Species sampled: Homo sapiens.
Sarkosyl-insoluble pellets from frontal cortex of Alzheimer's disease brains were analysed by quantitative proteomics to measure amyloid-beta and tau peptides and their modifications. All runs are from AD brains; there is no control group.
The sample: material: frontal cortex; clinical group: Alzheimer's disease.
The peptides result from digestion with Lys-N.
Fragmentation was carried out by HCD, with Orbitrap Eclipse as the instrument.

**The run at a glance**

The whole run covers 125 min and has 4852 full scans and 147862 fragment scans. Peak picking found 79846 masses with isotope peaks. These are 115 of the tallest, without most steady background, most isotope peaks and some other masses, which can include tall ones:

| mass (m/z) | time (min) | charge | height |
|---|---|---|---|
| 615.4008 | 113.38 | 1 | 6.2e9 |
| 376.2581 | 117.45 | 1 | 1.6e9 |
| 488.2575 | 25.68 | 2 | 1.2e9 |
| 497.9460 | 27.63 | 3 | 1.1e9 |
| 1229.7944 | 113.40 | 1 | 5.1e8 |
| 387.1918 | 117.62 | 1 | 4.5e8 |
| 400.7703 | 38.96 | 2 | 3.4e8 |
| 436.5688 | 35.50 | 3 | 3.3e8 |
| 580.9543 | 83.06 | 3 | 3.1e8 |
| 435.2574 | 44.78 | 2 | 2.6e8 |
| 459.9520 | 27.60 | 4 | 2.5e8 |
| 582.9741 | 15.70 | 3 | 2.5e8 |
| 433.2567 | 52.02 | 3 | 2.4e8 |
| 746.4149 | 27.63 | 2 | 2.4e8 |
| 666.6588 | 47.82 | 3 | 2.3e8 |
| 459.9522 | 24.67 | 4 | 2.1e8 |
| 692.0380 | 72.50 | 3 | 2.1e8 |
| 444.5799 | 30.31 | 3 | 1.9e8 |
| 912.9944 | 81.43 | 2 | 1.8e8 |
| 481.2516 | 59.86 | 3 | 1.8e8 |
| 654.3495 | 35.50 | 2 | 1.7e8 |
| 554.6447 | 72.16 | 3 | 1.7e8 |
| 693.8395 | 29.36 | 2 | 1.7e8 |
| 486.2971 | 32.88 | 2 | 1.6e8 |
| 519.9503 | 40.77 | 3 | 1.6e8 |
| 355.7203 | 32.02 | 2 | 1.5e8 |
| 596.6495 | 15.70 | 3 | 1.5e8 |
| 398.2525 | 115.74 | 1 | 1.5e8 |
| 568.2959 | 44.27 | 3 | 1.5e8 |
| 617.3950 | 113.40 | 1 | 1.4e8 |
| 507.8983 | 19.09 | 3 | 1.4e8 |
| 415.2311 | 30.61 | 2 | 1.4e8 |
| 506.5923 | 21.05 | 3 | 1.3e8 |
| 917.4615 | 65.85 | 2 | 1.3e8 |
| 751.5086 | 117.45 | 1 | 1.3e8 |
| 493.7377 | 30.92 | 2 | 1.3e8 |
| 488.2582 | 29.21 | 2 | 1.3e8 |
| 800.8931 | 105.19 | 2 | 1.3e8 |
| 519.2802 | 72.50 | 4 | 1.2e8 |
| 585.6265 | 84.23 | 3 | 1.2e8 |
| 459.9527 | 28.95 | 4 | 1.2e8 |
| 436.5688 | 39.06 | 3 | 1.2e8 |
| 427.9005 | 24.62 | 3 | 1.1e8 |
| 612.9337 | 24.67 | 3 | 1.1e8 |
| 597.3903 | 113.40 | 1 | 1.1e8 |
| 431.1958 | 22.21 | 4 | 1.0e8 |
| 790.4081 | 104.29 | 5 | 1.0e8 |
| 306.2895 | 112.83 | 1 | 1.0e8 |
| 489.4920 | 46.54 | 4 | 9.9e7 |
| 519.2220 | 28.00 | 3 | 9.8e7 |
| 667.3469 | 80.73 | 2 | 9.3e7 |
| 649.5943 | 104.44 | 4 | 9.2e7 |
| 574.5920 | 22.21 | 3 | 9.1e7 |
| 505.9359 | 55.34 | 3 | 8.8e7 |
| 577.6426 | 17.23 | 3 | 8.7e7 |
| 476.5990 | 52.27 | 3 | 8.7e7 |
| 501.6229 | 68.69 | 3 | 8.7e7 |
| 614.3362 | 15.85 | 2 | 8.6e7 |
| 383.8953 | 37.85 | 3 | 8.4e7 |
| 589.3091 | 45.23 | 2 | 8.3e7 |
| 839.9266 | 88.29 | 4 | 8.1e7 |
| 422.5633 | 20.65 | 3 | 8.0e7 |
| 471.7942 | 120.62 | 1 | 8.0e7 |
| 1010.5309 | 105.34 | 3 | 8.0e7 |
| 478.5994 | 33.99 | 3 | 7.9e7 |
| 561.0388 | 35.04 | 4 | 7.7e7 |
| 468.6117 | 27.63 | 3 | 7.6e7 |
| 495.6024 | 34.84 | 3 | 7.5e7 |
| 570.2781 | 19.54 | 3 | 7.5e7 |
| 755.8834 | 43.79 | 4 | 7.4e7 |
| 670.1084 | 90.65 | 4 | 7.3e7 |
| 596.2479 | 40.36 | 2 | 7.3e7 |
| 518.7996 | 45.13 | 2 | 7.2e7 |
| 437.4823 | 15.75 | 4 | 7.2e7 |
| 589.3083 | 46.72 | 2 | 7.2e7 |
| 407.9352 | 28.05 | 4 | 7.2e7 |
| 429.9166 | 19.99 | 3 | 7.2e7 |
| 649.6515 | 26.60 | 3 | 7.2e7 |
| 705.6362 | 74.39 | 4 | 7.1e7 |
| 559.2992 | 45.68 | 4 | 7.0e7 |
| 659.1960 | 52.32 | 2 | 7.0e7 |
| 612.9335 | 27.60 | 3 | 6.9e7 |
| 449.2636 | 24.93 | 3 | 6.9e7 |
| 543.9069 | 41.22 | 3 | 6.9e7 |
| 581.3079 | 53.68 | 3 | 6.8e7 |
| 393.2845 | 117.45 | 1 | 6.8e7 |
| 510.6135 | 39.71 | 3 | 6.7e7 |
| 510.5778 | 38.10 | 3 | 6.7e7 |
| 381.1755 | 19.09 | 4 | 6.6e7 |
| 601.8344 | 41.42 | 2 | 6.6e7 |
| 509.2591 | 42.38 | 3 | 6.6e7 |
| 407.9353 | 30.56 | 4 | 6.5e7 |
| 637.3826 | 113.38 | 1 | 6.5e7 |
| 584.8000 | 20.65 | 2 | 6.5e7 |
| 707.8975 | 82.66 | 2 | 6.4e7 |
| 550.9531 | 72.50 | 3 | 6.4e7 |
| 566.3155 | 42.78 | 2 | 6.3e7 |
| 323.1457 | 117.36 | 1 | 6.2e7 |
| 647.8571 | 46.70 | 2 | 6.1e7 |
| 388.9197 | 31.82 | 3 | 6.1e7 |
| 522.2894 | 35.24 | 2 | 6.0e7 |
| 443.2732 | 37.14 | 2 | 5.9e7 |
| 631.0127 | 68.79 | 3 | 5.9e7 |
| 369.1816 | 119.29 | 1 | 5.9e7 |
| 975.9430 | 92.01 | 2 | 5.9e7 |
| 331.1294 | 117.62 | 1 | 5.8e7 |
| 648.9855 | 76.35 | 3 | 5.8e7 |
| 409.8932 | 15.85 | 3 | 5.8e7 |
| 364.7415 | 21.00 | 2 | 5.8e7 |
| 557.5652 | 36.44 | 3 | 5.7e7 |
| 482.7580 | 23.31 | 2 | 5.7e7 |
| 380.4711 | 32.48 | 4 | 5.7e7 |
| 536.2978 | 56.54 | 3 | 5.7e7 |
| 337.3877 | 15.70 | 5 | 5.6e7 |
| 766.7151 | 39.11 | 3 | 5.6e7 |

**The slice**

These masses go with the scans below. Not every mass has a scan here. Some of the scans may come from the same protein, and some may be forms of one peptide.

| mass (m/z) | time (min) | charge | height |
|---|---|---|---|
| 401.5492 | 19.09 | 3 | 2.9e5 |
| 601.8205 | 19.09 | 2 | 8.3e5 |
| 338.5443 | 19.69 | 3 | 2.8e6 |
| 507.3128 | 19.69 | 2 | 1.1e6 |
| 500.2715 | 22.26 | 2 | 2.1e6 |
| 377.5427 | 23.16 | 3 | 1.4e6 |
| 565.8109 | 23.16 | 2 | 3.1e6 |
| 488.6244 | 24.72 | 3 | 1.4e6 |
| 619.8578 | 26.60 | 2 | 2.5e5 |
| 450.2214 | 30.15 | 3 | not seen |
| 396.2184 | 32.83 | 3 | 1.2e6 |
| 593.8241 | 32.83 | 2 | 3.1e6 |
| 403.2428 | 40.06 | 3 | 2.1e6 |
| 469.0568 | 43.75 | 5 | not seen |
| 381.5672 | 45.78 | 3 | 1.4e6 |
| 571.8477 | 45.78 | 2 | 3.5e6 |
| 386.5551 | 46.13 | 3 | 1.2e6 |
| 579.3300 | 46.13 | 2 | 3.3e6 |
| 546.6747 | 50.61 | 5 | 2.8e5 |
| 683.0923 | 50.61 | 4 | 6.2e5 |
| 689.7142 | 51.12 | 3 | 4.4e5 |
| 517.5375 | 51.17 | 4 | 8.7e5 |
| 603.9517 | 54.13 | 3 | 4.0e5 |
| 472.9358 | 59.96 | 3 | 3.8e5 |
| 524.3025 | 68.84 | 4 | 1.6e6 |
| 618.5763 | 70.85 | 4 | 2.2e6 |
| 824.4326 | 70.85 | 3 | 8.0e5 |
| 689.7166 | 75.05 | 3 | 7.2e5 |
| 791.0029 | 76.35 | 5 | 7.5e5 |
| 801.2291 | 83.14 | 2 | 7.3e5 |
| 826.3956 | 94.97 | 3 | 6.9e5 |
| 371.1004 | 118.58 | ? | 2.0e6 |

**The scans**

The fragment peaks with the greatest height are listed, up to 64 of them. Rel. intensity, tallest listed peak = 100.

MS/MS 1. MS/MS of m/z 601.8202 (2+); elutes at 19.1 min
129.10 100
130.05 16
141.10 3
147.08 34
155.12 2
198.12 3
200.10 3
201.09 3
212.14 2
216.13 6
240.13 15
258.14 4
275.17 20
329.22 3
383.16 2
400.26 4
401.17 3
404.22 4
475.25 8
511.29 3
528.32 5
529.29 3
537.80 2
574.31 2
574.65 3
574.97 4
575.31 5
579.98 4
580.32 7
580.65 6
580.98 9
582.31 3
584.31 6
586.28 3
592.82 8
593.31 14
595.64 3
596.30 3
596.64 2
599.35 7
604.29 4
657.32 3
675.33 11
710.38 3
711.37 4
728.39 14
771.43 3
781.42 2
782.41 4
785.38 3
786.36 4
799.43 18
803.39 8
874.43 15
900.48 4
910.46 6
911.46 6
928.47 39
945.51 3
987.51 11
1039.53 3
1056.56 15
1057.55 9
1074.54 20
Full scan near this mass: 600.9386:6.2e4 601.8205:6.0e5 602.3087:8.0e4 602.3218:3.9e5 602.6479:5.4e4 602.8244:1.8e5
Explained peaks: y1-NH3 130.05, y1 147.08, b2-H2O 198.12, internal-AQ 200.10, internal-AE 201.09, b2 216.13, y2-NH3 258.14, y2 275.17, b3 329.22, internal-AEAE 401.17, y3 404.22, y4 475.25, b5-NH3 511.29, b5 528.32, y5-H2O 586.28, prec-H2O²⁺ 592.82, prec-NH3²⁺ 593.31, b6 599.35, y5 604.29, y6-H2O 657.32, y6 675.33, b7-H2O 710.38, b7-NH3 711.37, b7 728.39, a8 771.43, b8-H2O 781.42, b8-NH3 782.41, y7-H2O 785.38, y7-NH3 786.36, b8 799.43, y7 803.39, y8 874.43, a9 900.48, b9-H2O 910.46, b9-NH3 911.46, b9 928.47, y9 987.51, b10-NH3 1039.53, b10 1056.56, y10 1074.54
Peptide: KSLAQAEAEKQ (confidence 0.99)
Protein: Plectin (PLEC, Q15149)

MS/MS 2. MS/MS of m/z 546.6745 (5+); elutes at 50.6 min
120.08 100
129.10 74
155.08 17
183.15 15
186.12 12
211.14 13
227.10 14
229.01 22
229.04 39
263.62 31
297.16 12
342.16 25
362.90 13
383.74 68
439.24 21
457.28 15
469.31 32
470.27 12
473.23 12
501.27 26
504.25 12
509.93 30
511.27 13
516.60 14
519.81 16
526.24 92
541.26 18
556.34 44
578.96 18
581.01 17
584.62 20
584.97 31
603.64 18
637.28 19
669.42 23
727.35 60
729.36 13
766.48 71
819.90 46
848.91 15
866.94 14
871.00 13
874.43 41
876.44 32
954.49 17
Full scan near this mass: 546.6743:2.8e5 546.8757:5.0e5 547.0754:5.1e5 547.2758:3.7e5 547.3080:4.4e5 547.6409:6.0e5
Explained peaks: b2-H2O²⁺ 120.08, y4²⁺ 263.62, internal-PAQ 297.16, y2 342.16, b13³⁺ 504.25, y4 526.24, y5-NH3 637.28, b14²⁺ 819.90, b15²⁺ 876.44, b17²⁺ 954.49
Peptide: KQVEVTVHKGDEC(cam)QLVGPAQPSHW (confidence 0.90)
Protein: Plectin (PLEC, Q15149)

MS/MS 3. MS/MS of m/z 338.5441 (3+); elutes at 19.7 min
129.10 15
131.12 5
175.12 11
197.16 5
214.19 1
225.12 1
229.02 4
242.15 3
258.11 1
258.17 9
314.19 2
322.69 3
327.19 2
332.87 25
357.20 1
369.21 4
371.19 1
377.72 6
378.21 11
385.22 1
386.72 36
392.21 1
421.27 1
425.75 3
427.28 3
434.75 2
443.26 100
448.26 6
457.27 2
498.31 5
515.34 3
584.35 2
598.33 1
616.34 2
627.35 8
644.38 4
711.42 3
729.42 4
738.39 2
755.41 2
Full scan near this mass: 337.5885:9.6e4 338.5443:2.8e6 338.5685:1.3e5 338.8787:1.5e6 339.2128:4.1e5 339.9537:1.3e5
Explained peaks: y1 175.12, a2 214.19, internal-LQ 242.15, internal-QE 258.11, y4²⁺ 258.17, y2-NH3 314.19, y5²⁺ 322.69, prec-NH3³⁺ 332.87, internal-LQE 371.19, y6-H2O²⁺ 377.72, y6-NH3²⁺ 378.21, y6²⁺ 386.72, y3-NH3 427.28, y7-NH3²⁺ 434.75, y7²⁺ 443.26, y4-NH3 498.31, y4 515.34, y5-NH3 627.35, y5 644.38, y6-NH3 755.41
Peptide: KLQEALRR (confidence 0.99)
Protein: Plectin (PLEC, Q15149)

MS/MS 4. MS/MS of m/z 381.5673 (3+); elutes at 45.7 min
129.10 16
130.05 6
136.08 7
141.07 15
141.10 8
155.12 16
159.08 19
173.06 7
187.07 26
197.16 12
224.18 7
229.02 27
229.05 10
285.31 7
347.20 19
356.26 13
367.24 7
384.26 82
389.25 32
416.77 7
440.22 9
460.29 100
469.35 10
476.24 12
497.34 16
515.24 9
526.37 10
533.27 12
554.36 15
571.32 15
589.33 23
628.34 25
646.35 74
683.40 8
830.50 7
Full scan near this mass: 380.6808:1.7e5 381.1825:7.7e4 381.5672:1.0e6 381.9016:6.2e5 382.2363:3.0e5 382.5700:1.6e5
Explained peaks: internal-GE-CO 159.08, internal-GE 187.07, b2-H2O 224.18, a4 356.26, b4 384.26, y3 389.25, y4 460.29, a5 469.35, b5 497.34, b6 554.36, y5-H2O 571.32, y5 589.33, y6-H2O 628.34, y6 646.35, b7 683.40
Peptide: KLAAIGEATRL (confidence 0.99)
Protein: Plectin (PLEC, Q15149)

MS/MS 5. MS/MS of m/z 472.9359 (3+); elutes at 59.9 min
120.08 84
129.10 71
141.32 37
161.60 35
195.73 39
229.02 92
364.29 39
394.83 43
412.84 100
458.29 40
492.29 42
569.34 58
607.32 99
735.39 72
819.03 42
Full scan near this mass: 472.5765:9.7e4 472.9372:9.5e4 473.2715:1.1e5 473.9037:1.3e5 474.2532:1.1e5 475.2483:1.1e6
Explained peaks: b2-H2O²⁺ 120.08, y4 492.29, b5 569.34, y5 607.32, y6 735.39
Peptide: KQIAQLQDFVRA (confidence 0.90)
Protein: Syntaxin-5 (STX5, Q13190)

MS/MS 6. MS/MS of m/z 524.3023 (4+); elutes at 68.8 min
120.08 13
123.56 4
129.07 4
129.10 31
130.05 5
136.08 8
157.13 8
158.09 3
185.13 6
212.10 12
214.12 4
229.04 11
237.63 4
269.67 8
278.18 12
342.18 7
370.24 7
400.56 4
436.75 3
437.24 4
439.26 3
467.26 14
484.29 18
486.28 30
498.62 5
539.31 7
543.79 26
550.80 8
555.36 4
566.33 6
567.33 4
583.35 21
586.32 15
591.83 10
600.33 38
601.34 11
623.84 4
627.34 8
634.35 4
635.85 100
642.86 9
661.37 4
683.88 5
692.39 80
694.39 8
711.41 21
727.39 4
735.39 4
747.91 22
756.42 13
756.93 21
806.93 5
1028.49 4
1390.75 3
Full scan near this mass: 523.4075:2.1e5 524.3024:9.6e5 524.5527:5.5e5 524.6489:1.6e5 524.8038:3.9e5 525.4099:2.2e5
Explained peaks: Y immonium 136.08, internal-IA-CO 157.13, internal-IA 185.13, internal-QNV 342.18, b3 370.24, y9³⁺ 400.56, b8-H2O²⁺ 439.26, b4-NH3 467.26, b4 484.29, y7²⁺ 486.28, y4 539.31, y8²⁺ 543.79, b5-NH3 566.33, b5 583.35, y9-NH3²⁺ 591.83, y9²⁺ 600.33, y10-NH3²⁺ 627.34, y10²⁺ 635.85, y11-NH3²⁺ 683.88, y11²⁺ 692.39, b6-NH3 694.39, b6 711.41, y12-NH3²⁺ 747.91, y12²⁺ 756.42, y12²⁺ M+1 756.93
Peptide: KLQNVQIALDYLRHRQV (confidence 0.99)
Protein: Plectin (PLEC, Q15149)

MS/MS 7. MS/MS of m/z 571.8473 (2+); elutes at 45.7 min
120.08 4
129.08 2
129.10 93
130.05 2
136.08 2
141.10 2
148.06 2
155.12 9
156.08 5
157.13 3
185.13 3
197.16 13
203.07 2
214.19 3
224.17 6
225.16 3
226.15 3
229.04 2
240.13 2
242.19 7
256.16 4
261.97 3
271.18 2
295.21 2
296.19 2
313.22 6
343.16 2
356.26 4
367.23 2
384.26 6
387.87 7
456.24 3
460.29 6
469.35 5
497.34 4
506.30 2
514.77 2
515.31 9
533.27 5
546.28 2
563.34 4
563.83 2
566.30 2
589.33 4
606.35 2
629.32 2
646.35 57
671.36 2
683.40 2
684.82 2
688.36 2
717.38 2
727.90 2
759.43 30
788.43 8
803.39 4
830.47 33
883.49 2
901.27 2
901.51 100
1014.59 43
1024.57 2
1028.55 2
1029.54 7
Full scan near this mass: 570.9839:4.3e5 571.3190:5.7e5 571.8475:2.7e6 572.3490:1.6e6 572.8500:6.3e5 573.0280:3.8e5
Same neutral mass as scan 4, in a different charge state and at about the same time. Recurring here: that scan's b4, b5, b7, y4, y5 and y6.
Explained peaks: internal-LA-CO 157.13, internal-LA 185.13, a2 214.19, b2-H2O 224.17, b2-NH3 225.16, b2 242.19, internal-LAA 256.16, y2-NH3 271.18, b3-H2O 295.21, b3-NH3 296.19, b3 313.22, a4 356.26, b4-NH3 367.23, b4 384.26, y4 460.29, a5 469.35, b5 497.34, b10²⁺ 506.30, prec-NH3²⁺ 563.34, y5 589.33, y6-NH3 629.32, y6 646.35, b7 683.40, y7 759.43, y8 830.47, y9-H2O 883.49, y9 901.51, y10 1014.59
Peptide: KLAAIGEATRL (confidence 0.99)
Protein: Plectin (PLEC, Q15149)

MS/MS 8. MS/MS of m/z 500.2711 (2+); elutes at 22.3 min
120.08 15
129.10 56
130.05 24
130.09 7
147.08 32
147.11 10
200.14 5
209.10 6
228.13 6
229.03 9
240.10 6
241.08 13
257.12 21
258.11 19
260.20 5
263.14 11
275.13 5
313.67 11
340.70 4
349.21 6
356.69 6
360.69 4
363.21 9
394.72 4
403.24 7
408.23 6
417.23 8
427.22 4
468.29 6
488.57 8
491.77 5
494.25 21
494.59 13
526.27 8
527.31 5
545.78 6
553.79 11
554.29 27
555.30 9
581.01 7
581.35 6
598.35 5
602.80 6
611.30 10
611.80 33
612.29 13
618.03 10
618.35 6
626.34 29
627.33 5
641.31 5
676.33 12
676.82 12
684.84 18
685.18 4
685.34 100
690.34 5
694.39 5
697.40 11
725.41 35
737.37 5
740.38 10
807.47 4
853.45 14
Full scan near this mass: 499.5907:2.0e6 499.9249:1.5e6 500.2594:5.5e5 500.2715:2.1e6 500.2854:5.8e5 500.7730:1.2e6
Explained peaks: F immonium 120.08, y1-NH3 130.05, y1 147.08, b2 200.14, y2-H2O 257.12, y2-NH3 258.11, y2 275.13, b6²⁺ 313.67, b7²⁺ 363.21, b4 408.23, a5 527.31, b5 555.30, a6 598.35, b6 626.34, b7 725.41
Peptide: KAHAFAVQQ (confidence 0.99)
Protein: Plectin (PLEC, Q15149)

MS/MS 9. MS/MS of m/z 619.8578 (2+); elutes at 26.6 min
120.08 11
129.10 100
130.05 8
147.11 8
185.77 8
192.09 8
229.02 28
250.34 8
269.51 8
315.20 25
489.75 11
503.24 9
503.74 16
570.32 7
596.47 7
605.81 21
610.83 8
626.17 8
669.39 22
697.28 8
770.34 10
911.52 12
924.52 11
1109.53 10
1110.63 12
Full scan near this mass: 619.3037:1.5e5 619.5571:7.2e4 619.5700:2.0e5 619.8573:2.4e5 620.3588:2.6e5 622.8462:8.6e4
Explained peaks: y1-H2O 129.10, y1 147.11, y3 315.20, b5 570.32, y7 669.39, y9 911.52, b9 924.52, y11 1110.63
Peptide: KAQLEPVASPAK (confidence 0.90)
Protein: Plectin (PLEC, Q15149)

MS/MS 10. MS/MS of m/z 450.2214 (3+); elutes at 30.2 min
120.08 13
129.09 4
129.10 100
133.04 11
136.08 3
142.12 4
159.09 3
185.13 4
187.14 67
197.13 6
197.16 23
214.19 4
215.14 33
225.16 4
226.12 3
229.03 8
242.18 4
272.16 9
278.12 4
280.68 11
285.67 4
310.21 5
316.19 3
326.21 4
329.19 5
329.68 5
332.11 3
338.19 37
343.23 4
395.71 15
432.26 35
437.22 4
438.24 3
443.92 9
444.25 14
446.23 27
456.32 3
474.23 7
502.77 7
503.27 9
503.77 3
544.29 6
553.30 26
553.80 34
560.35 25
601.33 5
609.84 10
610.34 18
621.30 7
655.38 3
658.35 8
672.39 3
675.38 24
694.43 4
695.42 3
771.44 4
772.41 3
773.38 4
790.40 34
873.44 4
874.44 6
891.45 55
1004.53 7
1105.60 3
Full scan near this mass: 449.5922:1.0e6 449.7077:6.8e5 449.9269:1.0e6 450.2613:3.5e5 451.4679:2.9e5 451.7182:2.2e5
Explained peaks: -
Peptide: no confident match

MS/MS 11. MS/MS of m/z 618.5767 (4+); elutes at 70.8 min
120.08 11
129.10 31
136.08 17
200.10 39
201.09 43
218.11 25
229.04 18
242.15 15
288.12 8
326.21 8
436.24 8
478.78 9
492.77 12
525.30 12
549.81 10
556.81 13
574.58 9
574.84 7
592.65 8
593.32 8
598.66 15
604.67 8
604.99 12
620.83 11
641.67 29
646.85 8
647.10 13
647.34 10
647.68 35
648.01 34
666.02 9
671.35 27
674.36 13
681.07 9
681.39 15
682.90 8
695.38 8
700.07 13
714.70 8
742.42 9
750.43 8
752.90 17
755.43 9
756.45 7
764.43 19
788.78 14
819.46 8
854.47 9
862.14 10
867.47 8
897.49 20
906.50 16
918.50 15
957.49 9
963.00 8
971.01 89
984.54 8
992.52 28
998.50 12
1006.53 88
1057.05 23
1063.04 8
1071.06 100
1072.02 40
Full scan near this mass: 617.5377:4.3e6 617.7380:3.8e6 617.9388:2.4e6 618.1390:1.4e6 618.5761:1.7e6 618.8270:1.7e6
Explained peaks: y2-H2O 200.10, y2-NH3 201.09, y2 218.11, internal-IQ 242.15, internal-SEA 288.12, b7²⁺ 436.24, b8²⁺ 492.77, b9²⁺ 556.81, b15³⁺ 604.67, b10²⁺ 620.83, b16³⁺ 647.68, b17³⁺ 671.35, b6 742.42, b12²⁺ 755.43, b13²⁺ 819.46, b14-NH3²⁺ 854.47, b15-H2O²⁺ 897.49, b15²⁺ 906.50, b16²⁺ 971.01, b8 984.54, b17²⁺ 1006.53, b18²⁺ 1071.06
Peptide: KRSIQEELQQLRQSSEAEIQA (confidence 0.99)
Protein: Plectin (PLEC, Q15149)

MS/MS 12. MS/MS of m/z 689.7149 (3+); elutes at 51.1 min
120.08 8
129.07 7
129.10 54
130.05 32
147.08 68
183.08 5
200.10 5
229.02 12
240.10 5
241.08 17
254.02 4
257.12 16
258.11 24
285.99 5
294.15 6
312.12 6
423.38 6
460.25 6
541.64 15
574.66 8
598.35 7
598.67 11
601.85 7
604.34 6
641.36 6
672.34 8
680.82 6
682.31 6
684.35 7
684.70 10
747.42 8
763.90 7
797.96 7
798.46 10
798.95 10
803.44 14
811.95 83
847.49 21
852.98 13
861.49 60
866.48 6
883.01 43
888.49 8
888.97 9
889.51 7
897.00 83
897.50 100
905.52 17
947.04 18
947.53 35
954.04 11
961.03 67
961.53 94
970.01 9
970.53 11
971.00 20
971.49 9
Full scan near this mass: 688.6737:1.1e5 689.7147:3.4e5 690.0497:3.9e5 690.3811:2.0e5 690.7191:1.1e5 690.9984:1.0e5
Explained peaks: y1-H2O 129.07, y1-NH3 130.05, y1 147.08, internal-QA 200.10, y2-H2O 257.12, y2-NH3 258.11, b13²⁺ 747.42, b14-NH3²⁺ 803.44, b14²⁺ 811.95, b15-NH3²⁺ 852.98, b15²⁺ 861.49, b16-NH3²⁺ 888.49, b16²⁺ 897.00, b16²⁺ M+1 897.50, b17²⁺ 961.03, b17²⁺ M+1 961.53, y17²⁺ 970.01
Peptide: KANEALRLRLQAEEVAQQ (confidence 0.90)
Protein: Plectin (PLEC, Q15149)

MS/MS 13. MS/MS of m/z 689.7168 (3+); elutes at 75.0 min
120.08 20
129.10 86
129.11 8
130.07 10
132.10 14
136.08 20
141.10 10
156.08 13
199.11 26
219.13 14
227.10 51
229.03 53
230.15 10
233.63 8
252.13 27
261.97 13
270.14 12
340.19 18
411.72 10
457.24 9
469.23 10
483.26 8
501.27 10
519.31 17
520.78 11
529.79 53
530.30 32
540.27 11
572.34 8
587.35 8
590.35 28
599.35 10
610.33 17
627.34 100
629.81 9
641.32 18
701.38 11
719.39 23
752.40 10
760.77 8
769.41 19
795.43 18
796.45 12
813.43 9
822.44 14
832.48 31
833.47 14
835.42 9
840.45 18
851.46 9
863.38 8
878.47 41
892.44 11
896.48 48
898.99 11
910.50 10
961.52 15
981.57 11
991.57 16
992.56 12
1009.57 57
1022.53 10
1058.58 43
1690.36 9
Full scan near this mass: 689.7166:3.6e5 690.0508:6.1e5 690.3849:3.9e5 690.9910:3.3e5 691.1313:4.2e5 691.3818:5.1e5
Explained peaks: y1 132.10, internal-PE-CO 199.11, y2 219.13, internal-PE 227.10, a2 230.15, internal-PAT-H2O 252.13, internal-PAT 270.14, internal-LPE 340.19, b4 457.24, internal-PELE 469.23, y5 519.31, y10-H2O²⁺ 520.78, y10²⁺ 529.79, internal-PELEA 540.27, y6-H2O 572.34, y6 590.35, a6 599.35, b6-NH3 610.33, b6 627.34, internal-PELEAT 641.32, y7-H2O 701.38, y7 719.39, b8 795.43, y8 832.48, b9-H2O 878.47, b9 896.48, y9 961.52, a10 981.57, b10 1009.57, y10 1058.58
Peptide: KEAQAVPATLPELEATKASL (confidence 0.99)
Protein: Plectin (PLEC, Q15149)

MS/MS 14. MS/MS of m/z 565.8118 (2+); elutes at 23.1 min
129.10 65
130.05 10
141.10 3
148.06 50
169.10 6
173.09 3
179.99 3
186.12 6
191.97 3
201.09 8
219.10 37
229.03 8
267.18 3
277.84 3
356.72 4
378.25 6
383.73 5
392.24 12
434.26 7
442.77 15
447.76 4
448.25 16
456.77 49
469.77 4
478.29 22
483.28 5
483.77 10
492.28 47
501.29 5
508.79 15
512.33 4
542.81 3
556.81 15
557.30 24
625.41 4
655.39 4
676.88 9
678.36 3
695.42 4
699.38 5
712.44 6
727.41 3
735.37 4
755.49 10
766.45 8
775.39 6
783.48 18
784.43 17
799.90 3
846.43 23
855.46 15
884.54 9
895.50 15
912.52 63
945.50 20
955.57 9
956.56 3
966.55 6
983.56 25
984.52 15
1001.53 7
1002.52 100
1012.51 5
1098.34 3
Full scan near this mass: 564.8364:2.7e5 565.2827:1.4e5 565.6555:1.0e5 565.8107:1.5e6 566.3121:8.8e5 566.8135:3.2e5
Explained peaks: y1-H2O 130.05, y1 148.06, b2-NH3 169.10, b2 186.12, y2-H2O 201.09, y2 219.10, b3-H2O 267.18, b7²⁺ 356.72, b8-NH3²⁺ 383.73, b8²⁺ 392.24, b9-H2O²⁺ 447.76, b9-NH3²⁺ 448.25, b9²⁺ 456.77, b10-H2O²⁺ 483.28, b10-NH3²⁺ 483.77, b10²⁺ 492.28, b5 512.33, prec-H2O²⁺ 556.81, prec-NH3²⁺ 557.30, b6 625.41, b7-NH3 695.42, b7 712.44, a8 755.49, b8-NH3 766.45, y7 775.39, b8 783.48, y8 846.43, b9-NH3 895.50, b9 912.52, y9 945.50, a10 955.57, b10 983.56, y10 1002.52
Peptide: KGVARLSAEAE (confidence 0.99)
Protein: Plectin (PLEC, Q15149)

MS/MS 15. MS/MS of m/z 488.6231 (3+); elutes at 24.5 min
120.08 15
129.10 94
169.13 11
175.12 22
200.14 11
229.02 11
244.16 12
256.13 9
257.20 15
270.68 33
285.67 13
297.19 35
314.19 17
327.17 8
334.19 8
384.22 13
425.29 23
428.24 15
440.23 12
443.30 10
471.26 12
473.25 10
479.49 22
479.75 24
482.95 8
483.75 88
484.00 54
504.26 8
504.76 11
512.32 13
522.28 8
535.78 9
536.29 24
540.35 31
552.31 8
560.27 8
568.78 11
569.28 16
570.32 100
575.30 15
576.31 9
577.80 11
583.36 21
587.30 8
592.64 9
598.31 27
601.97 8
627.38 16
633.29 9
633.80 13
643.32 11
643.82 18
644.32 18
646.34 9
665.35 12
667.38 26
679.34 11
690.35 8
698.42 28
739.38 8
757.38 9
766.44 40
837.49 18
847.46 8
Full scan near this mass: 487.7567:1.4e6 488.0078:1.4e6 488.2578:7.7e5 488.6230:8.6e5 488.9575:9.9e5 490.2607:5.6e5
Explained peaks: b2 200.14, y2 244.16, internal-ASP 256.13, y5²⁺ 270.68, b5²⁺ 285.67, internal-PAK 297.19, y6²⁺ 314.19, b6²⁺ 334.19, internal-SPAK 384.22, y4-H2O 425.29, y4 443.30, prec-NH3³⁺ 482.95, y5 540.35, b5-H2O 552.31, b5 570.32, y6 627.38, b6 667.38, y7 698.42, b7 766.44, b8 837.49
Peptide: KAQLEPVASPAKKP (confidence 0.99)
Protein: Plectin (PLEC, Q15149)

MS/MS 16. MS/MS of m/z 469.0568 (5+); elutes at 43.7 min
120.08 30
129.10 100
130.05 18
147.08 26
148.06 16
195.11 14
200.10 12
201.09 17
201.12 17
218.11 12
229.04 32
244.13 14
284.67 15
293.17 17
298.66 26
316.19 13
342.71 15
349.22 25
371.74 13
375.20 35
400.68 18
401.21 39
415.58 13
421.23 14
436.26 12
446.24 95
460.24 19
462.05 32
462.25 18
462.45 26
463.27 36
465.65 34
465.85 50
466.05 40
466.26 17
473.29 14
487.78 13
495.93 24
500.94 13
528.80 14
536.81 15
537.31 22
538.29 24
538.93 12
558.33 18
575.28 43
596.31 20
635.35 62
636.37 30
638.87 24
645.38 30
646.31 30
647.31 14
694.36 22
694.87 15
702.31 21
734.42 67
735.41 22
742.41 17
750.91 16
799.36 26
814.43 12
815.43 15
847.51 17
Explained peaks: y1-H2O 130.05, y1 148.06, b5-NH3²⁺ 298.66, y3 375.20, b7²⁺ 421.23, y4 446.24, prec-NH3⁵⁺ 465.65, prec-NH3⁵⁺ M+1 465.85, prec-NH3⁵⁺ M+2 466.05, prec-NH3⁵⁺ M+3 466.26, y14³⁺ 500.94, y5 575.28, b5-NH3 596.31, y6 646.31, y13²⁺ 694.36, y14-NH3²⁺ 742.41, y14²⁺ 750.91, y15²⁺ 815.43
Peptide: KRQAEVELASRVKAEAEAARE (confidence 0.90)
Protein: Plectin (PLEC, Q15149)

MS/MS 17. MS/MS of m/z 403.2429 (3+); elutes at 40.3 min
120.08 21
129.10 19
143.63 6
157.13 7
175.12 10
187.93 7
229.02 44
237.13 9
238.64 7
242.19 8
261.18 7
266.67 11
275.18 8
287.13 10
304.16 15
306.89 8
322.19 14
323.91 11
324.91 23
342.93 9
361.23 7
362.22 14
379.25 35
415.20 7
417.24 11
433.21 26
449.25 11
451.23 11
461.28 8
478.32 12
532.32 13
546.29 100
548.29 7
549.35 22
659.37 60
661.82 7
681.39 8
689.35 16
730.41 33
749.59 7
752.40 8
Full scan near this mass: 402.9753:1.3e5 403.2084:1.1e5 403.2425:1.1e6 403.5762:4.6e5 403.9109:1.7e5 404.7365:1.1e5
Explained peaks: internal-HV 237.13, b2 242.19, b5-NH3²⁺ 266.67, b5²⁺ 275.18, y2-NH3 287.13, y2 304.16, b3-H2O 361.23, b3-NH3 362.22, b3 379.25, y3-H2O 415.20, y3 433.21, b4-NH3 461.28, b5-NH3 532.32, y4 546.29, b5 549.35, y5 659.37, y6 730.41
Peptide: KLHVAILERE (confidence 0.99)
Protein: Plectin (PLEC, Q15149)

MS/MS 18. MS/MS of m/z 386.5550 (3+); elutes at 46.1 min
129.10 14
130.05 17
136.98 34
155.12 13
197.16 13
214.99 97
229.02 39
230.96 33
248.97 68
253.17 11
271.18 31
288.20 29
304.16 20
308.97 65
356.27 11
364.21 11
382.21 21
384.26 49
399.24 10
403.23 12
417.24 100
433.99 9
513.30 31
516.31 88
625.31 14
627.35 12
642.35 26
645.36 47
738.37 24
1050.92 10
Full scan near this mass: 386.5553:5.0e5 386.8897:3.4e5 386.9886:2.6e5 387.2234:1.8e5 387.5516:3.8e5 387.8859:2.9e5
Explained peaks: b3-H2O 253.17, b3 271.18, y2 288.20, a4 356.27, b4 384.26, y3-H2O 399.24, y3 417.24, b5 513.30, y4 516.31, b6-NH3 625.31, b6 642.35, y5 645.36
Peptide: KAALEEVERL (confidence 0.99)
Protein: Plectin (PLEC, Q15149)

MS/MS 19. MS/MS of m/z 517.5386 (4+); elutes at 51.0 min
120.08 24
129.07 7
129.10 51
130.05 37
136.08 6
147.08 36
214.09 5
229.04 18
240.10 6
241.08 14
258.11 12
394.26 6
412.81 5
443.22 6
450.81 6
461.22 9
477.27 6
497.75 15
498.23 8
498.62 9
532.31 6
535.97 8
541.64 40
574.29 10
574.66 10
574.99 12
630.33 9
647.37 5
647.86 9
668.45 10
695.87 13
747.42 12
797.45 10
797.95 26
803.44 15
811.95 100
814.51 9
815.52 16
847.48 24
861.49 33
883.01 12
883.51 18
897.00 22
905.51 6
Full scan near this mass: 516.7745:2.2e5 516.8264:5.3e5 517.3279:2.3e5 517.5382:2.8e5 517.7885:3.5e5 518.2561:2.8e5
The same neutral mass as scan 12, in a different charge state and at about the same time. Shared peaks include scan 12's b13²⁺, b14²⁺, b15²⁺, b16²⁺ and y1.
Explained peaks: y1-H2O 129.07, y1-NH3 130.05, y1 147.08, y2-NH3 258.11, b4 443.22, b13³⁺ 498.62, b14³⁺ 541.64, y5 574.29, b15³⁺ 574.66, b13²⁺ 747.42, b14-NH3²⁺ 803.44, b14²⁺ 811.95, b15²⁺ 861.49, b16²⁺ 897.00
Peptide: KANEALRLRLQAEEVAQQ (confidence 0.90)
Protein: Plectin (PLEC, Q15149)

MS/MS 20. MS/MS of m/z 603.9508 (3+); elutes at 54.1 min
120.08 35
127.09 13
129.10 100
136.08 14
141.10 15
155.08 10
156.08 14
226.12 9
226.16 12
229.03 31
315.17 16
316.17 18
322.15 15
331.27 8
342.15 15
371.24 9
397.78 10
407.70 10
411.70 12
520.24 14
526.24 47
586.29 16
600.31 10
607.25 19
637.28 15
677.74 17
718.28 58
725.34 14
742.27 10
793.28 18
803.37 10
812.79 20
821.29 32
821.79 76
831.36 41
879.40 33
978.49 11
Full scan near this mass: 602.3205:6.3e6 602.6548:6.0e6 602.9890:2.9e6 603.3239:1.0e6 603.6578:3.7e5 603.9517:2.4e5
Explained peaks: internal-GPA 226.12, internal-PSH 322.15, y2 342.15, y7²⁺ 411.70, y4 526.24, y5-NH3 637.28, b6 718.28, y6 725.34, y14-H2O²⁺ 803.37, b7 831.36, y8 879.40, y9 978.49
Peptide: KGDEC(cam)QLVGPAQPSHW at M+1 (confidence 0.90)
Protein: Plectin (PLEC, Q15149)

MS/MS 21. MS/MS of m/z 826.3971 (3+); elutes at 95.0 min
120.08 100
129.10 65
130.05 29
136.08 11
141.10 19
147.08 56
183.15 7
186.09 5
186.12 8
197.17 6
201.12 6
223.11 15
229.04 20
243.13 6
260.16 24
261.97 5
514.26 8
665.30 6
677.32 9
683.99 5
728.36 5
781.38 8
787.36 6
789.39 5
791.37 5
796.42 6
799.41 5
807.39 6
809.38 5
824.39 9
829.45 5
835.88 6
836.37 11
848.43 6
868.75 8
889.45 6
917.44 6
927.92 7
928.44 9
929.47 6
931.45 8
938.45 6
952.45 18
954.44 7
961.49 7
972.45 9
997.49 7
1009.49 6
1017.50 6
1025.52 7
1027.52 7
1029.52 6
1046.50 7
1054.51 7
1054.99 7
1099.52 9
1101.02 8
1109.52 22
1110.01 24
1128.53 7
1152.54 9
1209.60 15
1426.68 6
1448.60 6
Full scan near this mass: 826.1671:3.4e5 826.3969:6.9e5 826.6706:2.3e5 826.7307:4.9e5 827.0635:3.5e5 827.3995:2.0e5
Explained peaks: F immonium 120.08, y1-NH3 130.05, Y immonium 136.08, y1 147.08, y2-NH3 243.13, y2 260.16, b5 514.26, b6 677.32, b7 824.39, b8 952.45, y9 1029.52, b9 1099.52, b19²⁺ 1109.52
Peptide: KENAAYFQFFSDVREAEGQLQ (confidence 0.90)
Protein: Plectin (PLEC, Q15149)

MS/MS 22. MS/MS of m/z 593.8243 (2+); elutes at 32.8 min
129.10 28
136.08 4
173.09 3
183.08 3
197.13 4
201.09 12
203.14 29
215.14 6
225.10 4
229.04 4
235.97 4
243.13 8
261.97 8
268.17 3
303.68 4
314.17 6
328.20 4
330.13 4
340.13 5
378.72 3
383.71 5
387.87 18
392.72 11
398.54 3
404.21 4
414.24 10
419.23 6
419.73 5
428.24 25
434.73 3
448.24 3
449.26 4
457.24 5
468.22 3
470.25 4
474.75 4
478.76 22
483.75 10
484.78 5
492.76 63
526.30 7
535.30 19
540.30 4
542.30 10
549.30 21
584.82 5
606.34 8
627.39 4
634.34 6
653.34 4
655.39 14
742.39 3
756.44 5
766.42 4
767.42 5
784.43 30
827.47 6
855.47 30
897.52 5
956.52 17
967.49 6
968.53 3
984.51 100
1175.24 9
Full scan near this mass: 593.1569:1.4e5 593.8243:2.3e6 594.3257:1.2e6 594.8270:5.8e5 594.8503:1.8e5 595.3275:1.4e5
Explained peaks: internal-EA-CO 173.09, internal-EA-H2O 183.08, internal-EA 201.09, y2 203.14, internal-EL-CO 215.14, internal-EL 243.13, y3-H2O 314.17, b5²⁺ 328.20, internal-EAE 330.13, b6-H2O²⁺ 383.71, b6²⁺ 392.72, b7-H2O²⁺ 419.23, b7-NH3²⁺ 419.73, b7²⁺ 428.24, b8-H2O²⁺ 483.75, b8²⁺ 492.76, b9-H2O²⁺ 540.30, b4 542.30, b9²⁺ 549.30, prec-H2O²⁺ 584.82, a5 627.39, b5 655.39, a6 756.44, b6-H2O 766.42, b6 784.43, a7 827.47, b7 855.47, a8 956.52, b8-NH3 967.49, b8 984.51
Peptide: KRQELEAELA (confidence 0.99)
Protein: Plectin (PLEC, Q15149)

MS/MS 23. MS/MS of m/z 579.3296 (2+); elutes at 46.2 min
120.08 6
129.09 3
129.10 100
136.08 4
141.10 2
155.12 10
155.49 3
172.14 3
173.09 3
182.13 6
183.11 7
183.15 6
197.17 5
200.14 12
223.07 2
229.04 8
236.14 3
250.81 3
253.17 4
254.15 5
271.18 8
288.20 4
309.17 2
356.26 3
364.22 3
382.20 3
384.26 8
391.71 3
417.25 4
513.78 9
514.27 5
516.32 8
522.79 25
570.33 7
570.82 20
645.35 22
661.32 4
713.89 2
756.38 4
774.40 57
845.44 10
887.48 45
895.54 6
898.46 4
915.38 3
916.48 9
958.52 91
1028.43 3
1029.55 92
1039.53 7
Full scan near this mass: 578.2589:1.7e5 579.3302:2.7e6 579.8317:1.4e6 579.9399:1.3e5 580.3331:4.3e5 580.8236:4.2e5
The same neutral mass as scan 18, at another charge and at about the same time. Shared peaks include that scan's b3, b4, y2, y3, y4 and y5.
Explained peaks: a2 172.14, b2-H2O 182.13, b2-NH3 183.11, b2 200.14, b3-H2O 253.17, b3-NH3 254.15, b3 271.18, y2 288.20, a4 356.26, b4 384.26, y3 417.25, b9²⁺ 513.78, y4 516.32, prec-H2O²⁺ 570.33, prec-NH3²⁺ 570.82, y5 645.35, y6-H2O 756.38, y6 774.40, y7 887.48, y8 958.52, y9 1029.55
Peptide: KAALEEVERL (confidence 0.99)
Protein: Plectin (PLEC, Q15149)

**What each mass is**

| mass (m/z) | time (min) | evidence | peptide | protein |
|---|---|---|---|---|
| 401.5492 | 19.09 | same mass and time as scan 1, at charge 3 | KSLAQAEAEKQ | PLEC |
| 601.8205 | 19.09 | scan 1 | KSLAQAEAEKQ | PLEC |
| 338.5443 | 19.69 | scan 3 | KLQEALRR | PLEC |
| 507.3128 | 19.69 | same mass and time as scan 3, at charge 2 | KLQEALRR | PLEC |
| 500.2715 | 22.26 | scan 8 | KAHAFAVQQ | PLEC |
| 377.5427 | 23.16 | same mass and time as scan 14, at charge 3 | KGVARLSAEAE | PLEC |
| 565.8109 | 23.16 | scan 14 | KGVARLSAEAE | PLEC |
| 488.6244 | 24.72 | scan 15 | KAQLEPVASPAKKP | PLEC |
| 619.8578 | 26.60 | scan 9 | KAQLEPVASPAK | PLEC |
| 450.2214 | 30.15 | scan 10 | unlabelled | - |
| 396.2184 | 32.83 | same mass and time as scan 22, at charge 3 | KRQELEAELA | PLEC |
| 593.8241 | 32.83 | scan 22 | KRQELEAELA | PLEC |
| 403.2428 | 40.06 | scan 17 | KLHVAILERE | PLEC |
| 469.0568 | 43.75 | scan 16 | KRQAEVELASRVKAEAEAARE | PLEC |
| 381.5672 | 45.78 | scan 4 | KLAAIGEATRL | PLEC |
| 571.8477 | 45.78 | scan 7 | KLAAIGEATRL | PLEC |
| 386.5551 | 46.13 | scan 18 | KAALEEVERL | PLEC |
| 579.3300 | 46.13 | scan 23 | KAALEEVERL | PLEC |
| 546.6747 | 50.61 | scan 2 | KQVEVTVHKGDEC(cam)QLVGPAQPSHW | PLEC |
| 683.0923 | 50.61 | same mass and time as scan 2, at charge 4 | KQVEVTVHKGDEC(cam)QLVGPAQPSHW | PLEC |
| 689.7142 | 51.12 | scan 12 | KANEALRLRLQAEEVAQQ | PLEC |
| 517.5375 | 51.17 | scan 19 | KANEALRLRLQAEEVAQQ | PLEC |
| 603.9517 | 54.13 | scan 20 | KGDEC(cam)QLVGPAQPSHW at M+1 | PLEC |
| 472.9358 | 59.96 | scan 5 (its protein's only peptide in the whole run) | KQIAQLQDFVRA | STX5 (rests on one peptide) |
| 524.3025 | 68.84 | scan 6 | KLQNVQIALDYLRHRQV | PLEC |
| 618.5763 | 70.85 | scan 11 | KRSIQEELQQLRQSSEAEIQA | PLEC |
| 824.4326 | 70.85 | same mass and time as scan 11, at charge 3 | KRSIQEELQQLRQSSEAEIQA | PLEC |
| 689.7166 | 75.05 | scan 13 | KEAQAVPATLPELEATKASL | PLEC |
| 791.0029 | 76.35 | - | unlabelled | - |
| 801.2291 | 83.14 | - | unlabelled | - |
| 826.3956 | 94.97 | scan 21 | KENAAYFQFFSDVREAEGQLQ | PLEC |
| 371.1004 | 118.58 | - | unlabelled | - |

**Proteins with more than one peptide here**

- Scans 1, 2, 3, 4, 6, 7, 8, 9, 11, 12, 13, 14, 15, 16, 17, 18, 19, 20, 21, 22 and 23: 18 peptides of Plectin (PLEC, Q15149). These scans cover residues 236-252, 509-518, 856-884, 953-976, 1175-1185, 1250-1269, 1427-1440, 1552-1572, 1647-1667, 1774-1802, 1886-1895, 1975-1985, 2142-2151 and 2189-2197 of its 4684 residues.